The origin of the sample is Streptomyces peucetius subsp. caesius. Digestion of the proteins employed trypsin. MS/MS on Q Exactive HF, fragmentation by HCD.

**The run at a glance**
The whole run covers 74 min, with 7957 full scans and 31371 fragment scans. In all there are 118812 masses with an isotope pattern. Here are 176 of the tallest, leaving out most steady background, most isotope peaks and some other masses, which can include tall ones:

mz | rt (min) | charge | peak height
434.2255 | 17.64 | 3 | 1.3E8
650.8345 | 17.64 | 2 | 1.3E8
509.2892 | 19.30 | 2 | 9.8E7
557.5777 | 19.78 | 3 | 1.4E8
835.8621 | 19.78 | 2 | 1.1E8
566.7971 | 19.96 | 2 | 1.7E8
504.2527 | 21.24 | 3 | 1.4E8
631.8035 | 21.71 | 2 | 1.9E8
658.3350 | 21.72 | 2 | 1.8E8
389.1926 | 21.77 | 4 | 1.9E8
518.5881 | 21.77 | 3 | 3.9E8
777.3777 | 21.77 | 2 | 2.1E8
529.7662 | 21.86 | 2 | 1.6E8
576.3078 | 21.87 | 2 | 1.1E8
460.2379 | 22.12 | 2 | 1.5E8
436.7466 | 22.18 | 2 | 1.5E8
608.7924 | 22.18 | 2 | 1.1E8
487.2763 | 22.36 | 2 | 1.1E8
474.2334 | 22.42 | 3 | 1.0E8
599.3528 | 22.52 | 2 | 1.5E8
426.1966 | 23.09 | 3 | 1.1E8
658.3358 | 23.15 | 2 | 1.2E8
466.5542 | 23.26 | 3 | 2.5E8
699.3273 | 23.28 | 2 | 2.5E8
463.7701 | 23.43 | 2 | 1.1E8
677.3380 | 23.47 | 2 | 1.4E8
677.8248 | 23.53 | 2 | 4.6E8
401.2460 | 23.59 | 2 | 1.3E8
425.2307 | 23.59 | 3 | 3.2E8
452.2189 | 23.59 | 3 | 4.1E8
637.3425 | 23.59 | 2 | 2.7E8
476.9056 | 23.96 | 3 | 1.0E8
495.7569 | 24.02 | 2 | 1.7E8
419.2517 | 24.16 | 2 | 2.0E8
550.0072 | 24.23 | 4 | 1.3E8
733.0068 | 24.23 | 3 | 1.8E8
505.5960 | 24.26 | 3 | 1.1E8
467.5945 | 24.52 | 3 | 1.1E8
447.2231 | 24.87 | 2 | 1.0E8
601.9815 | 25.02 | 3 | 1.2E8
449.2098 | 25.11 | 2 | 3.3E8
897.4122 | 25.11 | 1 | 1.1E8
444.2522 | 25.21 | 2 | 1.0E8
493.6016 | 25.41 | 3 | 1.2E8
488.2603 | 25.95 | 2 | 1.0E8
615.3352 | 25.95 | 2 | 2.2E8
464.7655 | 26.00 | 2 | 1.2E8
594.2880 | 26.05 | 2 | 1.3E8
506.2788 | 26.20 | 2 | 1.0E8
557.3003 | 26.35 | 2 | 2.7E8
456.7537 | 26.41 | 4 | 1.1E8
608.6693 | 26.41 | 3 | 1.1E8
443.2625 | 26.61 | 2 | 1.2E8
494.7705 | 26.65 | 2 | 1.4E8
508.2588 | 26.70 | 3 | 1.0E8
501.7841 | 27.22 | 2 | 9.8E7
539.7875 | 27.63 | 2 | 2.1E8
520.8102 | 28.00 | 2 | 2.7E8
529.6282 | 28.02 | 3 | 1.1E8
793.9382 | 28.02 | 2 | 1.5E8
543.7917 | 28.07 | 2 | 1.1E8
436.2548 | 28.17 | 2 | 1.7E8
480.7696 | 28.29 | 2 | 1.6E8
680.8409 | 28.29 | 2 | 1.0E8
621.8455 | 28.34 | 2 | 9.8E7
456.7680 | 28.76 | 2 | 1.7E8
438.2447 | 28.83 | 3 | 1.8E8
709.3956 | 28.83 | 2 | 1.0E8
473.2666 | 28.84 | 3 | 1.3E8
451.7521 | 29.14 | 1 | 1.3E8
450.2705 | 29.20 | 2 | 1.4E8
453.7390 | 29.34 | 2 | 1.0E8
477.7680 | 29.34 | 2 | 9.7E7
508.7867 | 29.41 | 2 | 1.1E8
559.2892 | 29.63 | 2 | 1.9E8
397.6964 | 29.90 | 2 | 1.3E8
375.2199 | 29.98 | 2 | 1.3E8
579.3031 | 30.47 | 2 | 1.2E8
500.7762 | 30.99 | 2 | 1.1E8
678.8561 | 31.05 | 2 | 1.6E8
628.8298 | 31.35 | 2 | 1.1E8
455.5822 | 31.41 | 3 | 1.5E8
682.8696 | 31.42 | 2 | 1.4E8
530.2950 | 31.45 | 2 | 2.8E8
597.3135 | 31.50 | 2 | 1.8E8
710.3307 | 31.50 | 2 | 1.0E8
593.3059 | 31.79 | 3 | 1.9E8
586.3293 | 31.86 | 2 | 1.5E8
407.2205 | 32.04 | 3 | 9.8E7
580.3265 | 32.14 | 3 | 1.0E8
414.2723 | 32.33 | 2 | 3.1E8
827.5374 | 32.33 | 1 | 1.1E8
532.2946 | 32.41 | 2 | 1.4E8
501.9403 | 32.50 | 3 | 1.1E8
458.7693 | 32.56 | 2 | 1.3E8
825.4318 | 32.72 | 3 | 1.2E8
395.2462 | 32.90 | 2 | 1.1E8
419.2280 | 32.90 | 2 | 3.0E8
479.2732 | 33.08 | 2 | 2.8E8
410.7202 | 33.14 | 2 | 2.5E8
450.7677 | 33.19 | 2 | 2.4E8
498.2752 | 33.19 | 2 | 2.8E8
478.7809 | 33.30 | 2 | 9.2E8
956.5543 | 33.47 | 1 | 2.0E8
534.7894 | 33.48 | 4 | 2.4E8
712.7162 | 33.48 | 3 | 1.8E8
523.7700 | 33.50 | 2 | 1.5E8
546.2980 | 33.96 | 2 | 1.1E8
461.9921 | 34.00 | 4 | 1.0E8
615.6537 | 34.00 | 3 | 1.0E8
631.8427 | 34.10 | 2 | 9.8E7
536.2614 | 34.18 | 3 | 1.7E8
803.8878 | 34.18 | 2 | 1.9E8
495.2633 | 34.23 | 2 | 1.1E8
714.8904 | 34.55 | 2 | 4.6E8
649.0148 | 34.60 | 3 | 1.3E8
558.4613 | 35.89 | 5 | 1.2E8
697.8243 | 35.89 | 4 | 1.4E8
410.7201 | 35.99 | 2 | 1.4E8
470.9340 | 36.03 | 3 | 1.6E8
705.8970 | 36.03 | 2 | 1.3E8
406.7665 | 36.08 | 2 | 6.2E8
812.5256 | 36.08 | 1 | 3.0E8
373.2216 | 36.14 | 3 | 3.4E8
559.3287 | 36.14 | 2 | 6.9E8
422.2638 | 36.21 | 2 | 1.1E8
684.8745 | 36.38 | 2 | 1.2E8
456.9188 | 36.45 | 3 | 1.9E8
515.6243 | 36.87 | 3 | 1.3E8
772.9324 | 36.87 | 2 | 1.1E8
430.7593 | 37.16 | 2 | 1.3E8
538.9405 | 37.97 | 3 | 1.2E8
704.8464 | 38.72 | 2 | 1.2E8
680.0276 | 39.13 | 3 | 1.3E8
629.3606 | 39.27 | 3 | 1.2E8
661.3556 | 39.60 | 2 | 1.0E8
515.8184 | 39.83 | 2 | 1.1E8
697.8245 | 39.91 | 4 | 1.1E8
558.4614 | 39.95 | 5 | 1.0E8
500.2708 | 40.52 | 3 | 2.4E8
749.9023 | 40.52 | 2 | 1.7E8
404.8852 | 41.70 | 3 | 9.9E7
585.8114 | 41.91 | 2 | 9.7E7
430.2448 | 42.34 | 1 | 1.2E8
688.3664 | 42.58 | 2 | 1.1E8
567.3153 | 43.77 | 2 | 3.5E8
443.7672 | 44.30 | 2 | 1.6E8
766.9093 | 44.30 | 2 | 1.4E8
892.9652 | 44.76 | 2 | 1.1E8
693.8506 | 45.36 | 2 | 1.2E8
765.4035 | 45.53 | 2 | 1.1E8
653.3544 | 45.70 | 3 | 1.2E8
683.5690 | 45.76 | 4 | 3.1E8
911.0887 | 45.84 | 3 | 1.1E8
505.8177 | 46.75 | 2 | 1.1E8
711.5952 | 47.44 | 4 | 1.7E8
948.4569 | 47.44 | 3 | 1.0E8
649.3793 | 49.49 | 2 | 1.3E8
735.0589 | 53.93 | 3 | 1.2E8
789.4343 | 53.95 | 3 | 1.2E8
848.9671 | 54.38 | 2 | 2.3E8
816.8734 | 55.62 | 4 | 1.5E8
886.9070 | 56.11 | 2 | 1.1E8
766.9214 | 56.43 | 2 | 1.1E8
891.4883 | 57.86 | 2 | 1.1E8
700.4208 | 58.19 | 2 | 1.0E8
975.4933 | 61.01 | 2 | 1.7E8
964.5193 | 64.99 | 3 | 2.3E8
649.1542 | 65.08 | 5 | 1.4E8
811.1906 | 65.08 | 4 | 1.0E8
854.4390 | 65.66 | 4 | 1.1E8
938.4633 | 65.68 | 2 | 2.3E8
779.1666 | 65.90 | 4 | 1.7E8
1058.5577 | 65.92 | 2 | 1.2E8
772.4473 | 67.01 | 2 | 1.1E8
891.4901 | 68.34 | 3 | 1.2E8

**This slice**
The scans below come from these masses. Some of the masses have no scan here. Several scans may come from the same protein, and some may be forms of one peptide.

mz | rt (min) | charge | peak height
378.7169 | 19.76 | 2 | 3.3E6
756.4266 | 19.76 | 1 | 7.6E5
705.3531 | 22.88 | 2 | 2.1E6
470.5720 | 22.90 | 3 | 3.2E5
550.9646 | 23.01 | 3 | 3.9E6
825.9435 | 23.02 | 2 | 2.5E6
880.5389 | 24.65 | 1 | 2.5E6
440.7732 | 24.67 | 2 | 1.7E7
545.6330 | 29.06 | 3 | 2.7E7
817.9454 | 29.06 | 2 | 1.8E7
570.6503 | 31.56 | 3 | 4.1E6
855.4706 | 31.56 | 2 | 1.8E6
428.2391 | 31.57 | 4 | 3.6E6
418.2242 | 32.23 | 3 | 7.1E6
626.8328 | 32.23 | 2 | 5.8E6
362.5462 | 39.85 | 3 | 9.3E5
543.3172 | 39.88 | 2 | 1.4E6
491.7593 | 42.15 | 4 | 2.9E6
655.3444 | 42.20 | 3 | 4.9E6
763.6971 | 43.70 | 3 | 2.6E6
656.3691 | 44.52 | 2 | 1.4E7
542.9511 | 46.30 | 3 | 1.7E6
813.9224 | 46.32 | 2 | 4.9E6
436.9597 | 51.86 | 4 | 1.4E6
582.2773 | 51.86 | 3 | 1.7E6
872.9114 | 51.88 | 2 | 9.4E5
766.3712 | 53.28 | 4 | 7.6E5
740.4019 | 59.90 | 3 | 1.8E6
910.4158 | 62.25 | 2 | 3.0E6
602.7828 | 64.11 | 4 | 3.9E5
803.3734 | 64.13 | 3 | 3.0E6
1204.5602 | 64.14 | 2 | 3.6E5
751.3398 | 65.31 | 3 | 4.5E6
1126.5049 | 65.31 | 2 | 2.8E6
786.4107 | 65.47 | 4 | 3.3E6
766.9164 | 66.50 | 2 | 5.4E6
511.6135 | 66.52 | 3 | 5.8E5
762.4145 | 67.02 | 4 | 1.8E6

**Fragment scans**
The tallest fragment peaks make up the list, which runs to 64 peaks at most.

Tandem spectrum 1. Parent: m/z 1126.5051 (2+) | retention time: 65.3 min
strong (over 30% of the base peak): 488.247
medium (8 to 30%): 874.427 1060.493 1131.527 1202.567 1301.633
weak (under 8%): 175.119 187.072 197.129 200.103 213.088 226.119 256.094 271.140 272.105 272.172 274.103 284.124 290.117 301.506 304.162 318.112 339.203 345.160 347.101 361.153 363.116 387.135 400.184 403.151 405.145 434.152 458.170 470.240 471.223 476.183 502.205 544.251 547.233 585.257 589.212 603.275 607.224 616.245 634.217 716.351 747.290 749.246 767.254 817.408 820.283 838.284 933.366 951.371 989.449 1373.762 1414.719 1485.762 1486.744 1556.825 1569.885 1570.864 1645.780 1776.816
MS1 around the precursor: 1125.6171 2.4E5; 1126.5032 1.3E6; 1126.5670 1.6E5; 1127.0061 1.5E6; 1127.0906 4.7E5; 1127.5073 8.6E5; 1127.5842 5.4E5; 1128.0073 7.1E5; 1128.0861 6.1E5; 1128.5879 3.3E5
What each peak is: y4 at 488.247, y12 at 1202.567, y8 at 874.427, y11 at 1131.527, y13 at 1301.633, y10 at 1060.493, y1 at 175.119, y9 at 989.449, y14 at 1414.719, y15 at 1485.762, y5 at 603.275, b5 at 476.183, y4-NH3 at 471.223, b3-H2O at 256.094, y16 at 1645.780, int AMC[+57.0215] at 363.116, int C[+57.0215]AL at 345.160, b9 at 951.371, b4-H2O at 387.135, b3 at 274.103, b8 at 838.284, b8-H2O at 820.283, b5-H2O at 458.170, int ASM-H2O at 272.105, y4-H2O at 470.240, b9-H2O at 933.366, b6 at 607.224, int ASM at 290.117, y17 at 1776.816, b2 at 187.072, y2 at 304.162, int AMC[+57.0215]A at 434.152, y6 at 716.351, b4 at 405.145, b6-H2O at 589.212, y5-H2O at 585.257, int DP at 213.088, b7-H2O at 749.246, int ASMA at 361.153, y7 at 817.408, b7 at 767.254
Peptide matches:
  DASMAMC[+57.0215]ALVAAADGTIDPSER, 99%

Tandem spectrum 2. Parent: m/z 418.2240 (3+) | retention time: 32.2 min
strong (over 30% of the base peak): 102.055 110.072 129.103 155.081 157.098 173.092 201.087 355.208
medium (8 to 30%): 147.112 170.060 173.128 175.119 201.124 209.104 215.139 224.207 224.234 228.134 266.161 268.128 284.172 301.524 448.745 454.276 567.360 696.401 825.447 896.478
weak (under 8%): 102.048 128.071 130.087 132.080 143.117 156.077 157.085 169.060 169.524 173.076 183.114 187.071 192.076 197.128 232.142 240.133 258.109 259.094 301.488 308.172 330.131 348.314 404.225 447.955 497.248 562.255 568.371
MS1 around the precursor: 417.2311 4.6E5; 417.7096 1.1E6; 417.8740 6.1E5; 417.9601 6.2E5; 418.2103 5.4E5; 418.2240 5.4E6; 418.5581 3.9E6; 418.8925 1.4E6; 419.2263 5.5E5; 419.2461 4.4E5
What each peak is: y1-H2O at 129.103, a2 at 173.092, E immonium at 102.055, b2 at 201.087, H immonium at 110.072, int GV at 157.098, y3 at 355.208, y8 at 896.478, y2 at 284.172, y6 at 696.401, int AH at 209.104, y7 at 825.447, y4 at 454.276, y5 at 567.360, y2-H2O at 266.161, int GVA at 228.134, y8²⁺ at 448.745, y1 at 147.112, y7-H2O²⁺ at 404.225, int EG at 187.071, int VAH at 308.172, b3 at 258.109, int AEE at 330.131, y1-NH3 at 130.087, int EG-H2O at 169.060, int EE at 259.094
Peptide matches:
  AEGVAEELVAHK, 99%

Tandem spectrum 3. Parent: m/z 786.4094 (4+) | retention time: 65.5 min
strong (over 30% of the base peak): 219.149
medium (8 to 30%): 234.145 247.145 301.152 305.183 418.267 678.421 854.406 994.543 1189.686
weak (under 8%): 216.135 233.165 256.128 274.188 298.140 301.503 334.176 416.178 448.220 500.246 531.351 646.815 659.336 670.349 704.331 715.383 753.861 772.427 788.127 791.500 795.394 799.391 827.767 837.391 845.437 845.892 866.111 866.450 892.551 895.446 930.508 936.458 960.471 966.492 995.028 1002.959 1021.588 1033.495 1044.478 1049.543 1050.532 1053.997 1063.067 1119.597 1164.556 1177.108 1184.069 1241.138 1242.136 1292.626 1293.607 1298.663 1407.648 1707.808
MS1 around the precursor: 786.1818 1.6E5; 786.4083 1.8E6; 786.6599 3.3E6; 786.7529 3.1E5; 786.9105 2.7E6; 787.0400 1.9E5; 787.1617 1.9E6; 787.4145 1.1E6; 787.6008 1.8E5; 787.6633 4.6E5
What each peak is: a2 at 219.149, y11 at 1189.686, b2 at 247.145, y2 at 234.145, y3 at 305.183, b16-H2O²⁺ at 854.406, y4 at 418.267, y6 at 678.421, int VSN at 301.152, y18²⁺ at 994.543, y5 at 531.351, y24³⁺ M+1 at 866.450, y24²⁺ at 1298.663, y8 at 892.551, y19²⁺ at 1063.067, int PAE at 298.140, y23²⁺ at 1241.138, y9 at 1021.588, y7 at 791.500, b4 at 448.220, int PAETLF at 659.336, int RDLD at 500.246, y20²⁺ at 1119.597, int SNVD at 416.178, b16-H2O at 1707.808, y2-H2O at 216.135, y21²⁺ at 1177.108, b3 at 334.176, y23³⁺ at 827.767, y24³⁺ at 866.111
Peptide matches:
  FVSNVDGADLHEAVRDLDPAETLFIIASK, 99%

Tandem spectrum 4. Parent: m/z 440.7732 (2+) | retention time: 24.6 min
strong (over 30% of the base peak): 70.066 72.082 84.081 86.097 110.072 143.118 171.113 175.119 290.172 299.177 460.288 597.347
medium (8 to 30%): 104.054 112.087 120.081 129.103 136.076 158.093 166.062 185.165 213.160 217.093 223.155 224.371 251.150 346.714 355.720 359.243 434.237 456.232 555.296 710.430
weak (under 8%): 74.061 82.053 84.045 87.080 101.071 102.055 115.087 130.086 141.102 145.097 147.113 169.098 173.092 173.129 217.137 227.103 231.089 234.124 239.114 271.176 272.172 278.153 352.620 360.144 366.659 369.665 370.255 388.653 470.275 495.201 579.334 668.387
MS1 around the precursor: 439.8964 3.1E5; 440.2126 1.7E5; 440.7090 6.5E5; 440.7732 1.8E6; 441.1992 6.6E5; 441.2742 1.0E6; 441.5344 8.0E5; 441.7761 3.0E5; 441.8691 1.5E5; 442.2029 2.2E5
What each peak is: L/I immonium at 86.097, H immonium at 110.072, a2 at 143.118, y4 at 460.288, y5²⁺ at 299.177, V immonium at 72.082, y5-H2O²⁺ at 290.172, y1 at 175.119, b2 at 171.113, y5 at 597.347, int VL-CO at 185.165, int LH at 251.150, y6 at 710.430, y6-H2O²⁺ at 346.714, int VL at 213.160, y6²⁺ at 355.720, R-NH3 immonium at 112.087, y3 at 359.243, y1-NH3 at 158.093, int LH-CO at 223.155, T immonium at 74.061, y5-H2O at 579.334, int HT at 239.114, y2-NH3 at 271.176, int TA-CO at 145.097, int TA at 173.092
Peptide matches:
  AVLHTALR, 99%

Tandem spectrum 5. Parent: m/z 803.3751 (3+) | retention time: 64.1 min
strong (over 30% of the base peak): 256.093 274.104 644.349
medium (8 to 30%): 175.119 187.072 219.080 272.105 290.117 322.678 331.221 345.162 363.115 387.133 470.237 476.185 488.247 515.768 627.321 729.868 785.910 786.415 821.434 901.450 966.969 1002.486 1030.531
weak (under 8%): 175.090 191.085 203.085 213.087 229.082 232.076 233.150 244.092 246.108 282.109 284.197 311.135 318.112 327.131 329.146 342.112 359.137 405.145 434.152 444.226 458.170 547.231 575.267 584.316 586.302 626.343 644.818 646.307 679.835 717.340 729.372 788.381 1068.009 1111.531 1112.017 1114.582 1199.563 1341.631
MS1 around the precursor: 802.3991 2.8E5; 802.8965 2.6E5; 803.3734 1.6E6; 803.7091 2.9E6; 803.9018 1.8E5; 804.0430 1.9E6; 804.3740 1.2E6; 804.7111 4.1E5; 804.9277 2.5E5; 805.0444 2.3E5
Against scan 1, this peptide measures about 156.11 Da heavier. Recurring here: that scan's b2, b3, b4, b5 and y1. Shifted by that mass: that scan's y4 to 644.349 (y5 here), y8 to 1030.531 (y9 here).
What each peak is: y5 at 644.349, b3 at 274.104, b3-H2O at 256.093, y9²⁺ at 515.768, y19²⁺ at 1002.486, y1 at 175.119, b2 at 187.072, y18²⁺ at 966.969, y9 at 1030.531, y17²⁺ at 901.450, y5²⁺ at 322.678, y5-NH3 at 627.321, y16²⁺ at 821.434, b4-H2O at 387.133, b5 at 476.185, int C[+57.0215]AL at 345.162, int ASM at 290.117, int AMC[+57.0215] at 363.115, y15²⁺ M+1 at 786.415, y2 at 331.221, int SM at 219.080, int ASM-H2O at 272.105, int PSER at 470.237, y15²⁺ at 785.910, y14²⁺ M+1 at 729.868, int SM-CO at 191.085, y14²⁺ at 729.372, y5-H2O at 626.343, y13²⁺ at 679.835, b5-H2O at 458.170, int C[+57.0215]ALV at 444.226, y21²⁺ at 1111.531, y20²⁺ at 1068.009, int MA at 203.085, int C[+57.0215]A at 232.076, b4 at 405.145, int AAAD at 329.146, int ADG at 244.092, y13-NH3 at 1341.631, int AMC[+57.0215]A at 434.152, int MA-CO at 175.090, int DP at 213.087, y11-NH3 at 1199.563, a3 at 246.108, int ALV at 284.197
Peptide matches:
  DASMAMC[+57.0215]ALVAAADGTIDPSERR, 99%

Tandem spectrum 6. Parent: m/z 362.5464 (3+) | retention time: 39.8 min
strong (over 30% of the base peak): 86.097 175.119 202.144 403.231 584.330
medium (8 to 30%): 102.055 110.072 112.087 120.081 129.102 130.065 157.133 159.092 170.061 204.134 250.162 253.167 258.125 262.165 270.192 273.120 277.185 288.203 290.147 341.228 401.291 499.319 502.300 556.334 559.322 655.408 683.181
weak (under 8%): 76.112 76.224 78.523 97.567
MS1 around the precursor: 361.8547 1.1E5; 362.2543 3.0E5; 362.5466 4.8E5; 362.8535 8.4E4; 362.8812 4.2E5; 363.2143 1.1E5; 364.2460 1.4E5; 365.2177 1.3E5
What each peak is: y1 at 175.119, L/I immonium at 86.097, y3 at 403.231, b5 at 584.330, y2 at 290.147, b2-NH3 at 253.167, y2-NH3 at 273.120, R-NH3 immonium at 112.087, a5 at 556.334, b2 at 270.192, W immonium at 159.092, y4 at 502.300, y5 at 559.322, b3 at 341.228, int AW at 258.125
Peptide matches:
  LRAWGVLDR, 99%

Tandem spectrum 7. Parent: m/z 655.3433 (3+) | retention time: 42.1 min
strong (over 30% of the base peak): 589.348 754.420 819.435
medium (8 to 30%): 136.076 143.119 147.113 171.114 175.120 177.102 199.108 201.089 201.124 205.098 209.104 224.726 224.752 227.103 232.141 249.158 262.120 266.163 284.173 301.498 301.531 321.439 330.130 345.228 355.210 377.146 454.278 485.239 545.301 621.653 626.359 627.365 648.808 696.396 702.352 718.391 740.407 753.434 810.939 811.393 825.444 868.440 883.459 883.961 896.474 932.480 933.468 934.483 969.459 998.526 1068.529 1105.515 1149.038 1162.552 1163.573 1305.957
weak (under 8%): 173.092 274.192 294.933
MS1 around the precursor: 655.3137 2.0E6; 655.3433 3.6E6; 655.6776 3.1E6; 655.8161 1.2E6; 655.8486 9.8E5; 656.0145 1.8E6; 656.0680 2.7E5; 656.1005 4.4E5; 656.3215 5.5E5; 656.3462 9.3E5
Compared with scan 2, this peptide measures about 711.36 Da heavier. The peaks in common include scan 2's y1, y2, y3, y4, y6, y7 and y8. Shifted by that mass: that scan's b3 to 969.459 (b9 here).
What each peak is: y14²⁺ at 754.420, y3 at 355.210, a2 at 171.114, y2 at 284.173, y16²⁺ M+1 at 883.961, b9 at 969.459, b2 at 199.108, y7 at 825.444, y16²⁺ at 883.459, y2-H2O at 266.163, y4 at 454.278, b10 at 1068.529, y8 at 896.474, b9²⁺ at 485.239, y6 at 696.396, y1 at 147.113, int AEE at 330.130
Peptide matches:
  TPEEVRAEGVAEELVAHK, 99%
Likely interfering peptide: FGGDNTEPFLGR [z=2] - y1 at 175.120, b2 at 205.098, y2 at 232.141, b3 at 262.120, b4 at 377.146, y5 at 589.348, y6 at 718.391, y7 at 819.435, y11 at 1162.552

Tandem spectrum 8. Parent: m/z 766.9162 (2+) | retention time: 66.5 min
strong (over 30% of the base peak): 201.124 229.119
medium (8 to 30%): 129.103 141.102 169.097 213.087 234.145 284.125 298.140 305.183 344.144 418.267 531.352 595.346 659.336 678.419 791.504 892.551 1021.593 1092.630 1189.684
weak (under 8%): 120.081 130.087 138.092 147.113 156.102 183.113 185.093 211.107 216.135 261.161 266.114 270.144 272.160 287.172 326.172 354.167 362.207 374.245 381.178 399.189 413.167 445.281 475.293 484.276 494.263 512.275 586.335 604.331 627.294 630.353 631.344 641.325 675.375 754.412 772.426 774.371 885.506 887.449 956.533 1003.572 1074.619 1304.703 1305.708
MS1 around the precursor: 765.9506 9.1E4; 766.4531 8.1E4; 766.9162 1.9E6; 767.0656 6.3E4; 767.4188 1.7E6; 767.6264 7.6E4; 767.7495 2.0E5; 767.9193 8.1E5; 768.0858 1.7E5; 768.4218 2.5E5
Relative to scan 3, this peptide measures about 1609.79 Da lighter. Shared peaks include scan 3's y3, y4, y5, y6, y7, y8, y9 and y11.
What each peak is: a2 at 201.124, b2 at 229.119, int PA at 169.097, int PA-CO at 141.102, y9 at 1021.593, int PAE at 298.140, y8 at 892.551, y3 at 305.183, y11 at 1189.684, y4 at 418.267, y6 at 678.419, y10 at 1092.630, y2 at 234.145, int DPA at 284.125, y5 at 531.352, y7 at 791.504, y11²⁺ at 595.346, int DP at 213.087, b3 at 344.144, y1-H2O at 129.103, int PAET at 399.189, int DP-CO at 185.093, y1 at 147.113, int TLF at 362.207, int PAETL at 512.275, y11-H2O²⁺ at 586.335, int TLFI at 475.293, int LF at 261.161, int LFI at 374.245, int DPAE at 413.167, y1-NH3 at 130.087, y2-H2O at 216.135, y12 M+1 at 1305.708, y12 at 1304.703, y10-H2O at 1074.619, F immonium at 120.081, int IAS at 272.160, b2-H2O at 211.107, y3-H2O at 287.172, int FIIA at 445.281, int LDP at 326.172
Peptide matches:
  DLDPAETLFIIASK, 99%

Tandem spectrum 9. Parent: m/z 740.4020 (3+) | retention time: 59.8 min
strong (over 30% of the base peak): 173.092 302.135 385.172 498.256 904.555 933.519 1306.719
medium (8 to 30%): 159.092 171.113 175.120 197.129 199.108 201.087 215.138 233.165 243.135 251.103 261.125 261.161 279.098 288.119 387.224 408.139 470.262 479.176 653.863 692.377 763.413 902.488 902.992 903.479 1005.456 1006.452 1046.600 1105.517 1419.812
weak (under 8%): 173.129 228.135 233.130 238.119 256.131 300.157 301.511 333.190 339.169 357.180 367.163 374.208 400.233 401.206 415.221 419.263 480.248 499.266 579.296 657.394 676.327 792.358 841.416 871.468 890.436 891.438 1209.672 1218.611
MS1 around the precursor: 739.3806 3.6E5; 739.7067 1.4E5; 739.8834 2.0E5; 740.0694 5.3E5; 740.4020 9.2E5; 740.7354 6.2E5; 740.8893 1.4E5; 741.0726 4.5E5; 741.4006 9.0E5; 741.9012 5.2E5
What each peak is: b3 at 302.135, b2 at 173.092, y12 at 1306.719, int PTGE at 385.172, int PTGEL at 498.256, y9 at 933.519, y17²⁺ M+1 at 902.992, y7 at 763.413, int PT at 199.108, y17²⁺ at 902.488, int IG at 171.113, y10 at 1046.600, int EI-CO at 215.138, int PY at 261.125, y13 at 1419.812, a4 at 387.224, int TGE at 288.119, y12²⁺ at 653.863, int AE at 201.087, y6 at 692.377, int EI at 243.135, int PTG at 256.131, int LPY at 374.208, y5 at 579.296, b4 at 415.221, int GEL at 300.157, int TGEL at 401.206, int PTG-H2O at 238.119, int PY-CO at 233.130, y11 at 1209.672, y4 at 419.263
Peptide matches:
  TAEIPTGELPYIGIALC[+57.0215]GSKK isolated at M+1, 99%

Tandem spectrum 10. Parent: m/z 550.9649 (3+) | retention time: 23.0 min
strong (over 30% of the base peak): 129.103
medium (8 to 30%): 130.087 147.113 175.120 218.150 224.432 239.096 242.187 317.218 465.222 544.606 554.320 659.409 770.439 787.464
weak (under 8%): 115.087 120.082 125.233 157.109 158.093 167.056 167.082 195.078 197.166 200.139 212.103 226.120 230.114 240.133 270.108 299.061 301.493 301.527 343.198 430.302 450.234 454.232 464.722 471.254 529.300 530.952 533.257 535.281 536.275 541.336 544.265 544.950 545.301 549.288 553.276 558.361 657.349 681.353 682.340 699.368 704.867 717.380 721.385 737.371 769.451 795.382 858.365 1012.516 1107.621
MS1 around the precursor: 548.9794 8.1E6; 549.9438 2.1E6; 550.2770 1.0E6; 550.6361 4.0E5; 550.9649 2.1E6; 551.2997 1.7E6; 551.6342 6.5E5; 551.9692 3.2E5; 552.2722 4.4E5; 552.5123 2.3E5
What each peak is: y1-H2O at 129.103, y2 at 218.150, y1 at 147.113, y7 at 787.464, y6 at 659.409, y1-NH3 at 130.087, y7-NH3 at 770.439, y3 at 317.218, b2 at 242.187, y5 at 558.361, y4 at 430.302, y7-H2O at 769.451, int TQL at 343.198, y5-NH3 at 541.336, b7 at 717.380, y10-NH3²⁺ at 553.276, b7-H2O at 699.368, b5 at 529.300, y2-H2O at 200.139, int QTQL at 471.254
Peptide matches:
  IKESASTM[+15.9949]QTQLVAK, 99%

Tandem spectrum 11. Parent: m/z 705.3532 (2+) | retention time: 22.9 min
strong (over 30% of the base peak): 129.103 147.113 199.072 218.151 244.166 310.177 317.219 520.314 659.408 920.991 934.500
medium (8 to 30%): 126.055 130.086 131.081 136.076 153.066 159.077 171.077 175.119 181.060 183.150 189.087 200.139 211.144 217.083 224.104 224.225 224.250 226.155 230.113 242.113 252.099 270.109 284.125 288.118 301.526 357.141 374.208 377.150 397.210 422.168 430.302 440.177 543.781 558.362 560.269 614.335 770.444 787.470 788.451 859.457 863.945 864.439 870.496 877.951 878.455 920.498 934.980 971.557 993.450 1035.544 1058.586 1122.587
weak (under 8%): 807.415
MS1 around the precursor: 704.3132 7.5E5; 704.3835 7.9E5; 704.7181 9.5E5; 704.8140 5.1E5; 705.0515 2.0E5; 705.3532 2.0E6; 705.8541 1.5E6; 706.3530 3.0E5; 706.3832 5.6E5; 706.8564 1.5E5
Relative to scan 10, the neutral mass is about 241.18 Da lighter. Recurring here: that scan's y1, y2, y3, y4, y5, y6 and y7. Shifted by that mass: that scan's b5 to 288.118 (b3 here).
What each peak is: y1-H2O at 129.103, y2 at 218.151, y1 at 147.113, y8 at 934.500, y3 at 317.219, b2-H2O at 199.072, y6 at 659.408, y7 at 787.470, y1-NH3 at 130.086, b3-H2O at 270.109, y4 at 430.302, a2 at 189.087, y5 at 558.362, y9-CH4SO at 971.557, y2-H2O at 200.139, int TM[+15.9949]Q at 377.150, y9 at 1035.544, b2 at 217.083, b4-H2O at 357.141, y10-CH4SO at 1058.586, b3 at 288.118, y7-NH3 at 770.444, y10 at 1122.587
Peptide matches:
  ESASTM[+15.9949]QTQLVAK, 99%

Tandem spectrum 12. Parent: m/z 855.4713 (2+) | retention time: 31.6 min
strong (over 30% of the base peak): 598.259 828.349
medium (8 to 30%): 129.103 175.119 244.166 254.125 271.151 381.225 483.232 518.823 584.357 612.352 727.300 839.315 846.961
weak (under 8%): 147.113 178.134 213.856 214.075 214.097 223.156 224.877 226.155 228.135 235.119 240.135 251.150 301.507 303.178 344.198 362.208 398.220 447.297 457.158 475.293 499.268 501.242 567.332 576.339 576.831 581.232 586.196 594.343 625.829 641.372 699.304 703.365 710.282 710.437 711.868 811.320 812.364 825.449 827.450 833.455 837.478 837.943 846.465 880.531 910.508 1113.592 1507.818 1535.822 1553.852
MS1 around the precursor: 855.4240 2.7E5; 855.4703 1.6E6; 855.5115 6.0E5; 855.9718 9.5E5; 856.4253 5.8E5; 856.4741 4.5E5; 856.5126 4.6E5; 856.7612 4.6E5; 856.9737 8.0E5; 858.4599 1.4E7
What each peak is: parent-NH3²⁺ at 846.961, y1 at 175.119, y9²⁺ at 518.823, parent-H2O²⁺ at 846.465, y10-H2O²⁺ at 567.332, b14 at 1535.822, y10²⁺ at 576.339, y8 at 880.531, a14 at 1507.818, b11²⁺ at 625.829, b2 at 228.135, y6 at 710.437, b13²⁺ at 711.868, b10 at 1113.592, b13-NH3²⁺ at 703.365
Peptide matches:
  INTTEDRAVLHTALR, 99%

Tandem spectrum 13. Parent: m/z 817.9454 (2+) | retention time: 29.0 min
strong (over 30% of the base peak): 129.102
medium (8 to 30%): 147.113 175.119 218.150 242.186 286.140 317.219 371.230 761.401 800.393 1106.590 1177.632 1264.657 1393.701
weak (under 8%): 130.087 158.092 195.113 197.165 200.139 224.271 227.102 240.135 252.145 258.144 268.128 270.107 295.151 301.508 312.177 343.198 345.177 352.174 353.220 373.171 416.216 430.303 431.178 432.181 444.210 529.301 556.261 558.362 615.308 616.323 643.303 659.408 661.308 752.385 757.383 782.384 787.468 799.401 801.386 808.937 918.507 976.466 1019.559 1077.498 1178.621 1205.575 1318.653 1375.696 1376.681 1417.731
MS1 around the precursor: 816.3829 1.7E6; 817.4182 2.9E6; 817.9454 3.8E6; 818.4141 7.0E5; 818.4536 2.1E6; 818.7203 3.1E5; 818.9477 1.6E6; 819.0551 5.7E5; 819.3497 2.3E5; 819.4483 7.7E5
Compared with scan 10, this peptide measures about 16.00 Da lighter. Shared peaks include that scan's b5, y1, y2, y3, y4, y5, y6 and y7.
What each peak is: y1-H2O at 129.102, y13 at 1393.701, y12 at 1264.657, y10 at 1106.590, y2 at 218.150, b2 at 242.186, b3 at 371.230, y14²⁺ at 761.401, y1 at 147.113, y11 at 1177.632, y3 at 317.219, y9 at 1019.559, int KE-H2O at 240.135, y8 at 918.507, y4 at 430.303, y6 at 659.408, y7 at 787.468, y13-H2O at 1375.696, int KESA at 416.216, y13-NH3 at 1376.681, b3-H2O at 353.220, b5 at 529.301, y1-NH3 at 130.087, y2-H2O at 200.139, b11 at 1205.575, y5 at 558.362, int KE at 258.144, int TQL at 343.198, b13 at 1417.731, parent-H2O²⁺ at 808.937, int KES at 345.177
Peptide matches:
  IKESASTMQTQLVAK, 99%

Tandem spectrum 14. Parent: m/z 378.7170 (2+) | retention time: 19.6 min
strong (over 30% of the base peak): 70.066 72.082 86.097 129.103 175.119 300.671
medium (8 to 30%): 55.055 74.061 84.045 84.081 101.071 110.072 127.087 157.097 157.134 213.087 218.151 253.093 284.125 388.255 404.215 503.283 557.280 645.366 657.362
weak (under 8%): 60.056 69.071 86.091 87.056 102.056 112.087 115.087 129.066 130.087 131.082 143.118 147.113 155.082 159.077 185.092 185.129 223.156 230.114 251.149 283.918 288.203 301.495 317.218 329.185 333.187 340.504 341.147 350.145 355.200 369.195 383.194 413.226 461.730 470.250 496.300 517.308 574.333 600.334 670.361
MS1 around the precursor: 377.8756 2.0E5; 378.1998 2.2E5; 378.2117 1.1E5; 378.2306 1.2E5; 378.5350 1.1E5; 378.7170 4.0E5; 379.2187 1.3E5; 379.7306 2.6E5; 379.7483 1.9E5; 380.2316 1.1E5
What each peak is: V immonium at 72.082, P immonium at 70.066, y6²⁺ at 300.671, a2 at 129.103, K-NH3 immonium at 84.081, y5 at 503.283, b2 at 157.097, y7 at 657.362, y4 at 388.255, int PDA at 284.125, y2 at 218.151, y1 at 147.113, y1-NH3 at 130.087, int GPDA at 341.147, y7²⁺ at 329.185, y6 at 600.334, int PDAV at 383.194, y3 at 317.218
Peptide matches:
  VGPDAVAK, 99%

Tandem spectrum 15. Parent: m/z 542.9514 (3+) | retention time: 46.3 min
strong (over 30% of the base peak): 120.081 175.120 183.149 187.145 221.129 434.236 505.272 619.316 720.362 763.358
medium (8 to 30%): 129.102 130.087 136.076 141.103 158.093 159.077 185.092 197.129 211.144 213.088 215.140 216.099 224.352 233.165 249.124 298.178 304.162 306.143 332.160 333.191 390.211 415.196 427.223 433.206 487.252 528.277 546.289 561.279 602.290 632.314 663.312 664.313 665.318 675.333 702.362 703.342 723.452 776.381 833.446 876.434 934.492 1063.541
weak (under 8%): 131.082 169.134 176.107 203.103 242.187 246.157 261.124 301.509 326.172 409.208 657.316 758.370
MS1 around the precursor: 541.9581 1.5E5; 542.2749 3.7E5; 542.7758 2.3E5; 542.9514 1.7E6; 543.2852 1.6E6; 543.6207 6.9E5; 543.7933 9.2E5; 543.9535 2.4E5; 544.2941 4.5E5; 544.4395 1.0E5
What each peak is: a2 at 221.129, F immonium at 120.081, y7 at 720.362, y6 at 619.316, y4 at 434.236, y1 at 175.120, y5 at 505.272, int TI-CO at 187.145, b2 at 249.124, y3 at 333.191, int TI at 215.140, b5-H2O at 546.289, b6-H2O at 675.333, b4-H2O at 433.206, y7-NH3 at 703.342, y1-NH3 at 158.093, int TT-H2O at 185.092, y6-NH3 at 602.290, int TN at 216.099, b3-H2O at 332.160, y10 at 1063.541, y7-H2O at 702.362, y8 at 833.446, int TI-H2O at 197.129, b7-H2O at 776.381, int SA at 159.077, y9 at 934.492, int TT at 203.103, y2 at 246.157, int SA-CO at 131.082
Peptide matches:
  TFTTIETITNATSAR, 99%

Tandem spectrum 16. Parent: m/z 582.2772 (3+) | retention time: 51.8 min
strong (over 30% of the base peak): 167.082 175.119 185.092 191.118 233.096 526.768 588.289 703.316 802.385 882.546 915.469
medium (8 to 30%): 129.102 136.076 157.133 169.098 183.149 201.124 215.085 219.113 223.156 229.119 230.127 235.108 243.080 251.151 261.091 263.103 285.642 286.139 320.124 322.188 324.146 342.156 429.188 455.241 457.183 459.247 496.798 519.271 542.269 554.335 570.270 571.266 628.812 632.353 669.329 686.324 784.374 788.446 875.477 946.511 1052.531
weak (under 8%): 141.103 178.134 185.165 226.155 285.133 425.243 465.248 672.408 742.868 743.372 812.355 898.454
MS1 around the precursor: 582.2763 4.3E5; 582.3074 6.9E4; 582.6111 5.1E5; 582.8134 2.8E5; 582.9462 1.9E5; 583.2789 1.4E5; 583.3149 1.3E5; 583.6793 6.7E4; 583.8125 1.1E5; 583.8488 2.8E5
What each peak is: y6 at 802.385, y7 at 915.469, y1 at 175.119, y4 at 588.289, a2 at 233.096, y5 at 703.316, y8²⁺ at 526.768, int HL at 251.151, y3 at 459.247, int GFH at 342.156, y2 at 322.188, int DGFH at 457.183, y8 at 1052.531, y11²⁺ at 686.324, y10²⁺ at 628.812, int DGF at 320.124, int HL-CO at 223.156, int LDG at 286.139, int LD at 229.119, y4-NH3 at 571.266, b2 at 261.091, y3²⁺ at 230.127, int GFHL at 455.241, b2-H2O at 243.080, y4-H2O²⁺ at 285.642, int LD-CO at 201.124, y6-H2O at 784.374, int HLVD at 465.248, y12²⁺ M+1 at 743.372, int FH at 285.133, y12²⁺ at 742.868
Peptide matches:
  EMLDGFHLVDEHFR, 99%

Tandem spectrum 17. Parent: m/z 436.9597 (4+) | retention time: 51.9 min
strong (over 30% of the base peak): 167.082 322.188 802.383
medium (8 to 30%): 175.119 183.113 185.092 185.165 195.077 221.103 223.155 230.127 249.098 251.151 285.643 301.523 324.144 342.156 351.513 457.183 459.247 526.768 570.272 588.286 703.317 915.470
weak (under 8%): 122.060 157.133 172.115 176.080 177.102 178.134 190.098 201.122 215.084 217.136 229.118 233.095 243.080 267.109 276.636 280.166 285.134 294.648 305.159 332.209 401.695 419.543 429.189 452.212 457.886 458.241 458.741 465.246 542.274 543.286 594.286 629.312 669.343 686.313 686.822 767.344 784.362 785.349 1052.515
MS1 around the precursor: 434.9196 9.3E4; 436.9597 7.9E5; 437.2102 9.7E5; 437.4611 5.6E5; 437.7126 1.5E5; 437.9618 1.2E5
Same neutral mass as scan 16, in a different charge state and at about the same time. Recurring here: scan 16's y2, y3, y3²⁺, y4, y5, y6, y7 and y8²⁺.
What each peak is: y2 at 322.188, y6 at 802.383, y1 at 175.119, y5 at 703.317, y7 at 915.470, y4-H2O²⁺ at 285.643, y3²⁺ at 230.127, y4 at 588.286, y3 at 459.247, int HL at 251.151, y8²⁺ at 526.768, int HL-CO at 223.155, int GFH at 342.156, y4-H2O at 570.272, int DGFH at 457.183, int EH-H2O at 249.098, y8³⁺ at 351.513, y4²⁺ at 294.648, y10³⁺ at 419.543, int LD at 229.118, int LD-CO at 201.122, int HLVD at 465.246, int FH at 285.134, a2 at 233.095, int EH at 267.109, y11³⁺ at 457.886, b2-H2O at 243.080, y7²⁺ M+1 at 458.741, y2-NH3 at 305.159, y6²⁺ at 401.695, y7²⁺ at 458.241
Peptide matches:
  EMLDGFHLVDEHFR, 99%

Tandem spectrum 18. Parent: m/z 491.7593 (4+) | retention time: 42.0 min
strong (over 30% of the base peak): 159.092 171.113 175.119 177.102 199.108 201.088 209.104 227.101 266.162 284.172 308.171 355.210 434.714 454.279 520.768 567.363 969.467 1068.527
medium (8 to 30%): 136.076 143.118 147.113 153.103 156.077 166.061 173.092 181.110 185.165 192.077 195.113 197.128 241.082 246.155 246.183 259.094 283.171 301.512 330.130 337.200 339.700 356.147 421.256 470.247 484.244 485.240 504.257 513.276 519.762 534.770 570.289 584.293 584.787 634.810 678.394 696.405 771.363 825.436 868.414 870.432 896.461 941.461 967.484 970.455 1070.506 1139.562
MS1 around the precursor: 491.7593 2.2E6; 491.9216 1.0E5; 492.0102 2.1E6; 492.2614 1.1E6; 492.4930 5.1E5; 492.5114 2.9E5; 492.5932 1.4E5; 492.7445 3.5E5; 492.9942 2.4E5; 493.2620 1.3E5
The same neutral mass as scan 7, in a different charge state and at about the same time. Recurring here: scan 7's b9, b9²⁺, b10, y1, y2, y3, y4 and y6.
What each peak is: y4 at 454.279, y3 at 355.210, y2 at 284.172, y5 at 567.363, y2-H2O at 266.162, b2 at 199.108, int VAH at 308.171, a2 at 171.113, b9 at 969.467, b10 at 1068.527, b9²⁺ at 485.240, y1 at 147.113, y6 at 696.405, b11 at 1139.562, b10²⁺ at 534.770, y3-H2O at 337.200, int AEE at 330.130, y6-H2O²⁺ at 339.700, y6-H2O at 678.394, b11²⁺ at 570.289, int PEE at 356.147, int LVAH at 421.256, b12²⁺ at 634.810
Peptide matches:
  TPEEVRAEGVAEELVAHK, 99%

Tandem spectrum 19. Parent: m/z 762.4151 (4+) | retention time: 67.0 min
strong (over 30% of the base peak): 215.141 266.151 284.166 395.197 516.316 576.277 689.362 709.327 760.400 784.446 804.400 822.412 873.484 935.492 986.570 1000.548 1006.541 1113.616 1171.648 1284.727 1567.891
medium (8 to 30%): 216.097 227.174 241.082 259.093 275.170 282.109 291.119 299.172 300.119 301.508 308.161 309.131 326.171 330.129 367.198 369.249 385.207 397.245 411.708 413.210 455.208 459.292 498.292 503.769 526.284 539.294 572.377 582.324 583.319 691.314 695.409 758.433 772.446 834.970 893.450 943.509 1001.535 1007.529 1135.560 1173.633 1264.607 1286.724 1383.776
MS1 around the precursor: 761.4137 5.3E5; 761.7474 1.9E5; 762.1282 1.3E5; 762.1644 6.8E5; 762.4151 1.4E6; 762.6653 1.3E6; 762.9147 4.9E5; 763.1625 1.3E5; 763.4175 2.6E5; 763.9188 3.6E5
What each peak is: y10 at 1171.648, y6 at 760.400, y14²⁺ at 784.446, b8 at 822.412, y11 at 1284.727, y7 at 873.484, y4 at 576.277, b9 at 935.492, b8-H2O at 804.400, y5 at 689.362, int TI at 215.141, b10 at 1006.541, y8 at 986.570, y14 at 1567.891, b7 at 709.327, int EE at 259.093, y3 at 413.210, y15²⁺ at 834.970, b3 at 309.131, b7-H2O at 691.314, int AEE at 330.129, b3-H2O at 291.119, b12 at 1264.607, int EE-H2O at 241.082, int PSVLGQ at 582.324, int IL at 227.174, int PSVL at 397.245, int LGQ at 299.172, int TPSV at 385.207, b8²⁺ at 411.708, b10²⁺ at 503.769
Peptide matches:
  GNHPTTTILAEELTPSVLGQLIALYEHK isolated at M+1, 99%

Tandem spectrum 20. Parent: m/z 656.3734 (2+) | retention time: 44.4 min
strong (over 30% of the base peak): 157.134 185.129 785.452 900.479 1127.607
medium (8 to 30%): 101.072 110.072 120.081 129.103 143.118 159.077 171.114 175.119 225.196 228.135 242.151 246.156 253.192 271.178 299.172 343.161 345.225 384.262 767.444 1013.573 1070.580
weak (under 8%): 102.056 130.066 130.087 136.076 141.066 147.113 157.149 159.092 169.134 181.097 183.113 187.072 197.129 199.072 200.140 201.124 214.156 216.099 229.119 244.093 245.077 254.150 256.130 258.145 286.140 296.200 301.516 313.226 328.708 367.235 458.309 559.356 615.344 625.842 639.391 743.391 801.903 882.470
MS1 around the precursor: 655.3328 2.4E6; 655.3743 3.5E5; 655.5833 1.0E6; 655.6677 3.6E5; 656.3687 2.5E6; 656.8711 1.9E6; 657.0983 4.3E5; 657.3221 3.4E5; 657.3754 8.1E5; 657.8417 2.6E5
What each peak is: a2 at 157.134, y8 at 900.479, y11 at 1127.607, y7 at 785.452, b2 at 185.129, y1 at 175.119, int LGG at 228.135, b4 at 299.172, y2 at 246.156, y10 at 1070.580, int GGLD at 343.161, y3 at 345.225, y9 at 1013.573, int LG at 171.114, a4 at 271.178, b3 at 242.151, int LG-CO at 143.118, y7-H2O at 767.444, int LD at 229.119, y5 at 559.356, y4 at 458.309, int LD-CO at 201.124, a3 at 214.156, int DE at 245.077, int GLD at 286.140, y6²⁺ at 328.708, y8-H2O at 882.470, E immonium at 102.056
Peptide matches:
  ALGGLDEPTLVAR, 90%

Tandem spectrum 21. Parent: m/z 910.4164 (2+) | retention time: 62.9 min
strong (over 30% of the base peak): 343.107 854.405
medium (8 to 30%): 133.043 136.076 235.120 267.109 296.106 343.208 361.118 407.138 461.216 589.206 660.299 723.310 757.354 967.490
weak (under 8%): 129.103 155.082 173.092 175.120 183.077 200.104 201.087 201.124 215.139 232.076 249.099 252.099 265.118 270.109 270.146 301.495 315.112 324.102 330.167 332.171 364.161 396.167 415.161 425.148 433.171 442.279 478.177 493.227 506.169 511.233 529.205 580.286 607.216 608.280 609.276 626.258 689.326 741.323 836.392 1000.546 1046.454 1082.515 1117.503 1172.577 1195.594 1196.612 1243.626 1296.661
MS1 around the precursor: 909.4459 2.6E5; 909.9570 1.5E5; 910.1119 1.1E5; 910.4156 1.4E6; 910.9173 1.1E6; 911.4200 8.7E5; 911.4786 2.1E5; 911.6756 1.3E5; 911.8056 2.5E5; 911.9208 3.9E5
What each peak is: y7 at 854.405, b3-H2O at 343.107, C(cam) immonium at 133.043, b3 at 361.118, y5 at 660.299, y6 at 757.354, int PPHEFD at 723.310, Y immonium at 136.076, int HE at 267.109, y8 at 967.490, int C[+57.0215]YT-H2O at 407.138, int C[+57.0215]Y-CO at 296.106, int PPHE at 461.216, int PH at 235.120, int C[+57.0215]Y at 324.102, b5-H2O at 607.216, b2-H2O at 183.077, y7-H2O at 836.392, y10 at 1195.594, int C[+57.0215]YT at 425.148, int PPHEF at 608.280, int HEFD at 529.205, b2 at 201.087, int TLD at 330.167, y9 at 1082.515, int PHE at 364.161, a2 at 173.092, int YT at 265.118, int PPH at 332.171, int AC[+57.0215] at 232.076, int YTLD at 493.227, b4-H2O at 506.169, int PHEF at 511.233, int TL at 215.139, int HE-H2O at 249.099, int PHEFD at 626.258
Peptide matches:
  EAC[+57.0215]YTLDLPPHEFDL, 99%

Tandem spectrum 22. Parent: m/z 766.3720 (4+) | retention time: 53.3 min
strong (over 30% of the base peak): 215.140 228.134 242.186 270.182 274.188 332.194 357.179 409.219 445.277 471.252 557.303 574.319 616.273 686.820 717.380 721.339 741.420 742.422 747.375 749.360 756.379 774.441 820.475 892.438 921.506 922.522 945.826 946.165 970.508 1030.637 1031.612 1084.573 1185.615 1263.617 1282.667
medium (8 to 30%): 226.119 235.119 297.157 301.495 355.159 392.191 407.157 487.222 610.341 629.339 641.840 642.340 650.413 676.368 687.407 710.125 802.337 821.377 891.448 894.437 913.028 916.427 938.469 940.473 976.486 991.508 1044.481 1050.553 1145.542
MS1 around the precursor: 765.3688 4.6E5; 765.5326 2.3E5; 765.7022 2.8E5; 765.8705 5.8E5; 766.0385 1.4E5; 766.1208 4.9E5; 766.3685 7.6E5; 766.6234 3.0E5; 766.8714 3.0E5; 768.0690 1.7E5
What each peak is: y8 at 921.506, y14-H2O²⁺ at 747.375, y7 at 774.441, y4 at 445.277, y11 at 1282.667, b2 at 228.134, y9 at 1084.573, int GTPT at 357.179, b6-H2O at 616.273, y10 at 1185.615, y3 at 332.194, y5-NH3 at 557.303, y5 at 574.319, b13-NH3²⁺ at 686.820, int VVA at 270.182, y14²⁺ at 756.379, y11²⁺ M+1 at 642.340, y6 at 687.407, b3-H2O at 297.157, int SGFD at 407.157, b4-NH3 at 355.159, y11²⁺ at 641.840
Peptide matches:
  QVSGFDPHHVVADC[+57.0215]AGTPTYFSLELGQK isolated at M+2, 90%

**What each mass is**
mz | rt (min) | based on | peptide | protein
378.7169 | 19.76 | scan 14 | VGPDAVAK | pgi
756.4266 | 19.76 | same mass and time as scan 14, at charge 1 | VGPDAVAK | pgi
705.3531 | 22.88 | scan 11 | ESASTM[+15.9949]QTQLVAK | Tellurite resistance TerB family protein (A0ABY6I864)
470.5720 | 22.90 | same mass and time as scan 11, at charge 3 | ESASTM[+15.9949]QTQLVAK | Tellurite resistance TerB family protein (A0ABY6I864)
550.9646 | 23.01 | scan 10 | IKESASTM[+15.9949]QTQLVAK | Tellurite resistance TerB family protein (A0ABY6I864)
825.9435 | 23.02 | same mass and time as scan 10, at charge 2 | IKESASTM[+15.9949]QTQLVAK | Tellurite resistance TerB family protein (A0ABY6I864)
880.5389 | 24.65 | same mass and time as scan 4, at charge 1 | AVLHTALR | pgi
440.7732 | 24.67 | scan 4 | AVLHTALR | pgi
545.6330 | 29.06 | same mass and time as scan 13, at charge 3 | IKESASTMQTQLVAK | Tellurite resistance TerB family protein (A0ABY6I864)
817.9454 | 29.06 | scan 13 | IKESASTMQTQLVAK | Tellurite resistance TerB family protein (A0ABY6I864)
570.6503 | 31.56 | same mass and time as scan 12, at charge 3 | INTTEDRAVLHTALR | pgi
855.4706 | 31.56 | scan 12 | INTTEDRAVLHTALR | pgi
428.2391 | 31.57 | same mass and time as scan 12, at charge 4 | INTTEDRAVLHTALR | pgi
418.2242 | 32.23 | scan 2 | AEGVAEELVAHK | pgi
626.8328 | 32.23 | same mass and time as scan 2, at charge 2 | AEGVAEELVAHK | pgi
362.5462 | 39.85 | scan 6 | LRAWGVLDR | -
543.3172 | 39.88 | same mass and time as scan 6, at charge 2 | LRAWGVLDR | -
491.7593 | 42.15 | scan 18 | TPEEVRAEGVAEELVAHK | pgi
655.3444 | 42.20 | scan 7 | TPEEVRAEGVAEELVAHK | pgi
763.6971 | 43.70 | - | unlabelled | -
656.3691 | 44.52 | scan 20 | ALGGLDEPTLVAR | -
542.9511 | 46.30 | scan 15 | TFTTIETITNATSAR | pgi
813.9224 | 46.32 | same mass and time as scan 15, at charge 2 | TFTTIETITNATSAR | pgi
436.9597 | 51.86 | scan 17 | EMLDGFHLVDEHFR | pgi
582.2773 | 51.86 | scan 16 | EMLDGFHLVDEHFR | pgi
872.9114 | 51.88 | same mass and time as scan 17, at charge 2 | EMLDGFHLVDEHFR | pgi
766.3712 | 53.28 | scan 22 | QVSGFDPHHVVADC[+57.0215]AGTPTYFSLELGQK isolated at M+2 | -
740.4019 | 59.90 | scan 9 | TAEIPTGELPYIGIALC[+57.0215]GSKK isolated at M+1 | -
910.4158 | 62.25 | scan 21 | EAC[+57.0215]YTLDLPPHEFDL | Tellurite resistance TerB family protein (A0ABY6I864)
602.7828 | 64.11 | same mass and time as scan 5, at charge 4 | DASMAMC[+57.0215]ALVAAADGTIDPSERR | Tellurite resistance TerB family protein (A0ABY6I864)
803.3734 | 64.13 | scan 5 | DASMAMC[+57.0215]ALVAAADGTIDPSERR | Tellurite resistance TerB family protein (A0ABY6I864)
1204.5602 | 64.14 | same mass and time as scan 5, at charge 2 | DASMAMC[+57.0215]ALVAAADGTIDPSERR | Tellurite resistance TerB family protein (A0ABY6I864)
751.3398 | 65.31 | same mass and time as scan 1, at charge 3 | DASMAMC[+57.0215]ALVAAADGTIDPSER | Tellurite resistance TerB family protein (A0ABY6I864)
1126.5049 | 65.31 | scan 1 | DASMAMC[+57.0215]ALVAAADGTIDPSER | Tellurite resistance TerB family protein (A0ABY6I864)
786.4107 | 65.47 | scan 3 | FVSNVDGADLHEAVRDLDPAETLFIIASK | pgi
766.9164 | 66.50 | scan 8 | DLDPAETLFIIASK | pgi
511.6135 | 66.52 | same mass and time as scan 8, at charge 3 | DLDPAETLFIIASK | pgi
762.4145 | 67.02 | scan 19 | GNHPTTTILAEELTPSVLGQLIALYEHK isolated at M+1 | pgi

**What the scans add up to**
- Scans 1, 5, 10, 11, 13 and 21: 5 peptides of Tellurite resistance TerB family protein (OGH68_17955, A0ABY6I864). These scans cover residues 7-21, 32-54 and 137-151 of its 151 residues.
- Scans 2, 3, 4, 7, 8, 12, 14, 15, 16, 17, 18 and 19: 10 peptides of Glucose-6-phosphate isomerase (pgi, A0ABY6IHD2). These scans cover residues 89-103, 182-225, 234-241, 295-308, 443-460 and 464-491 of its 549 residues.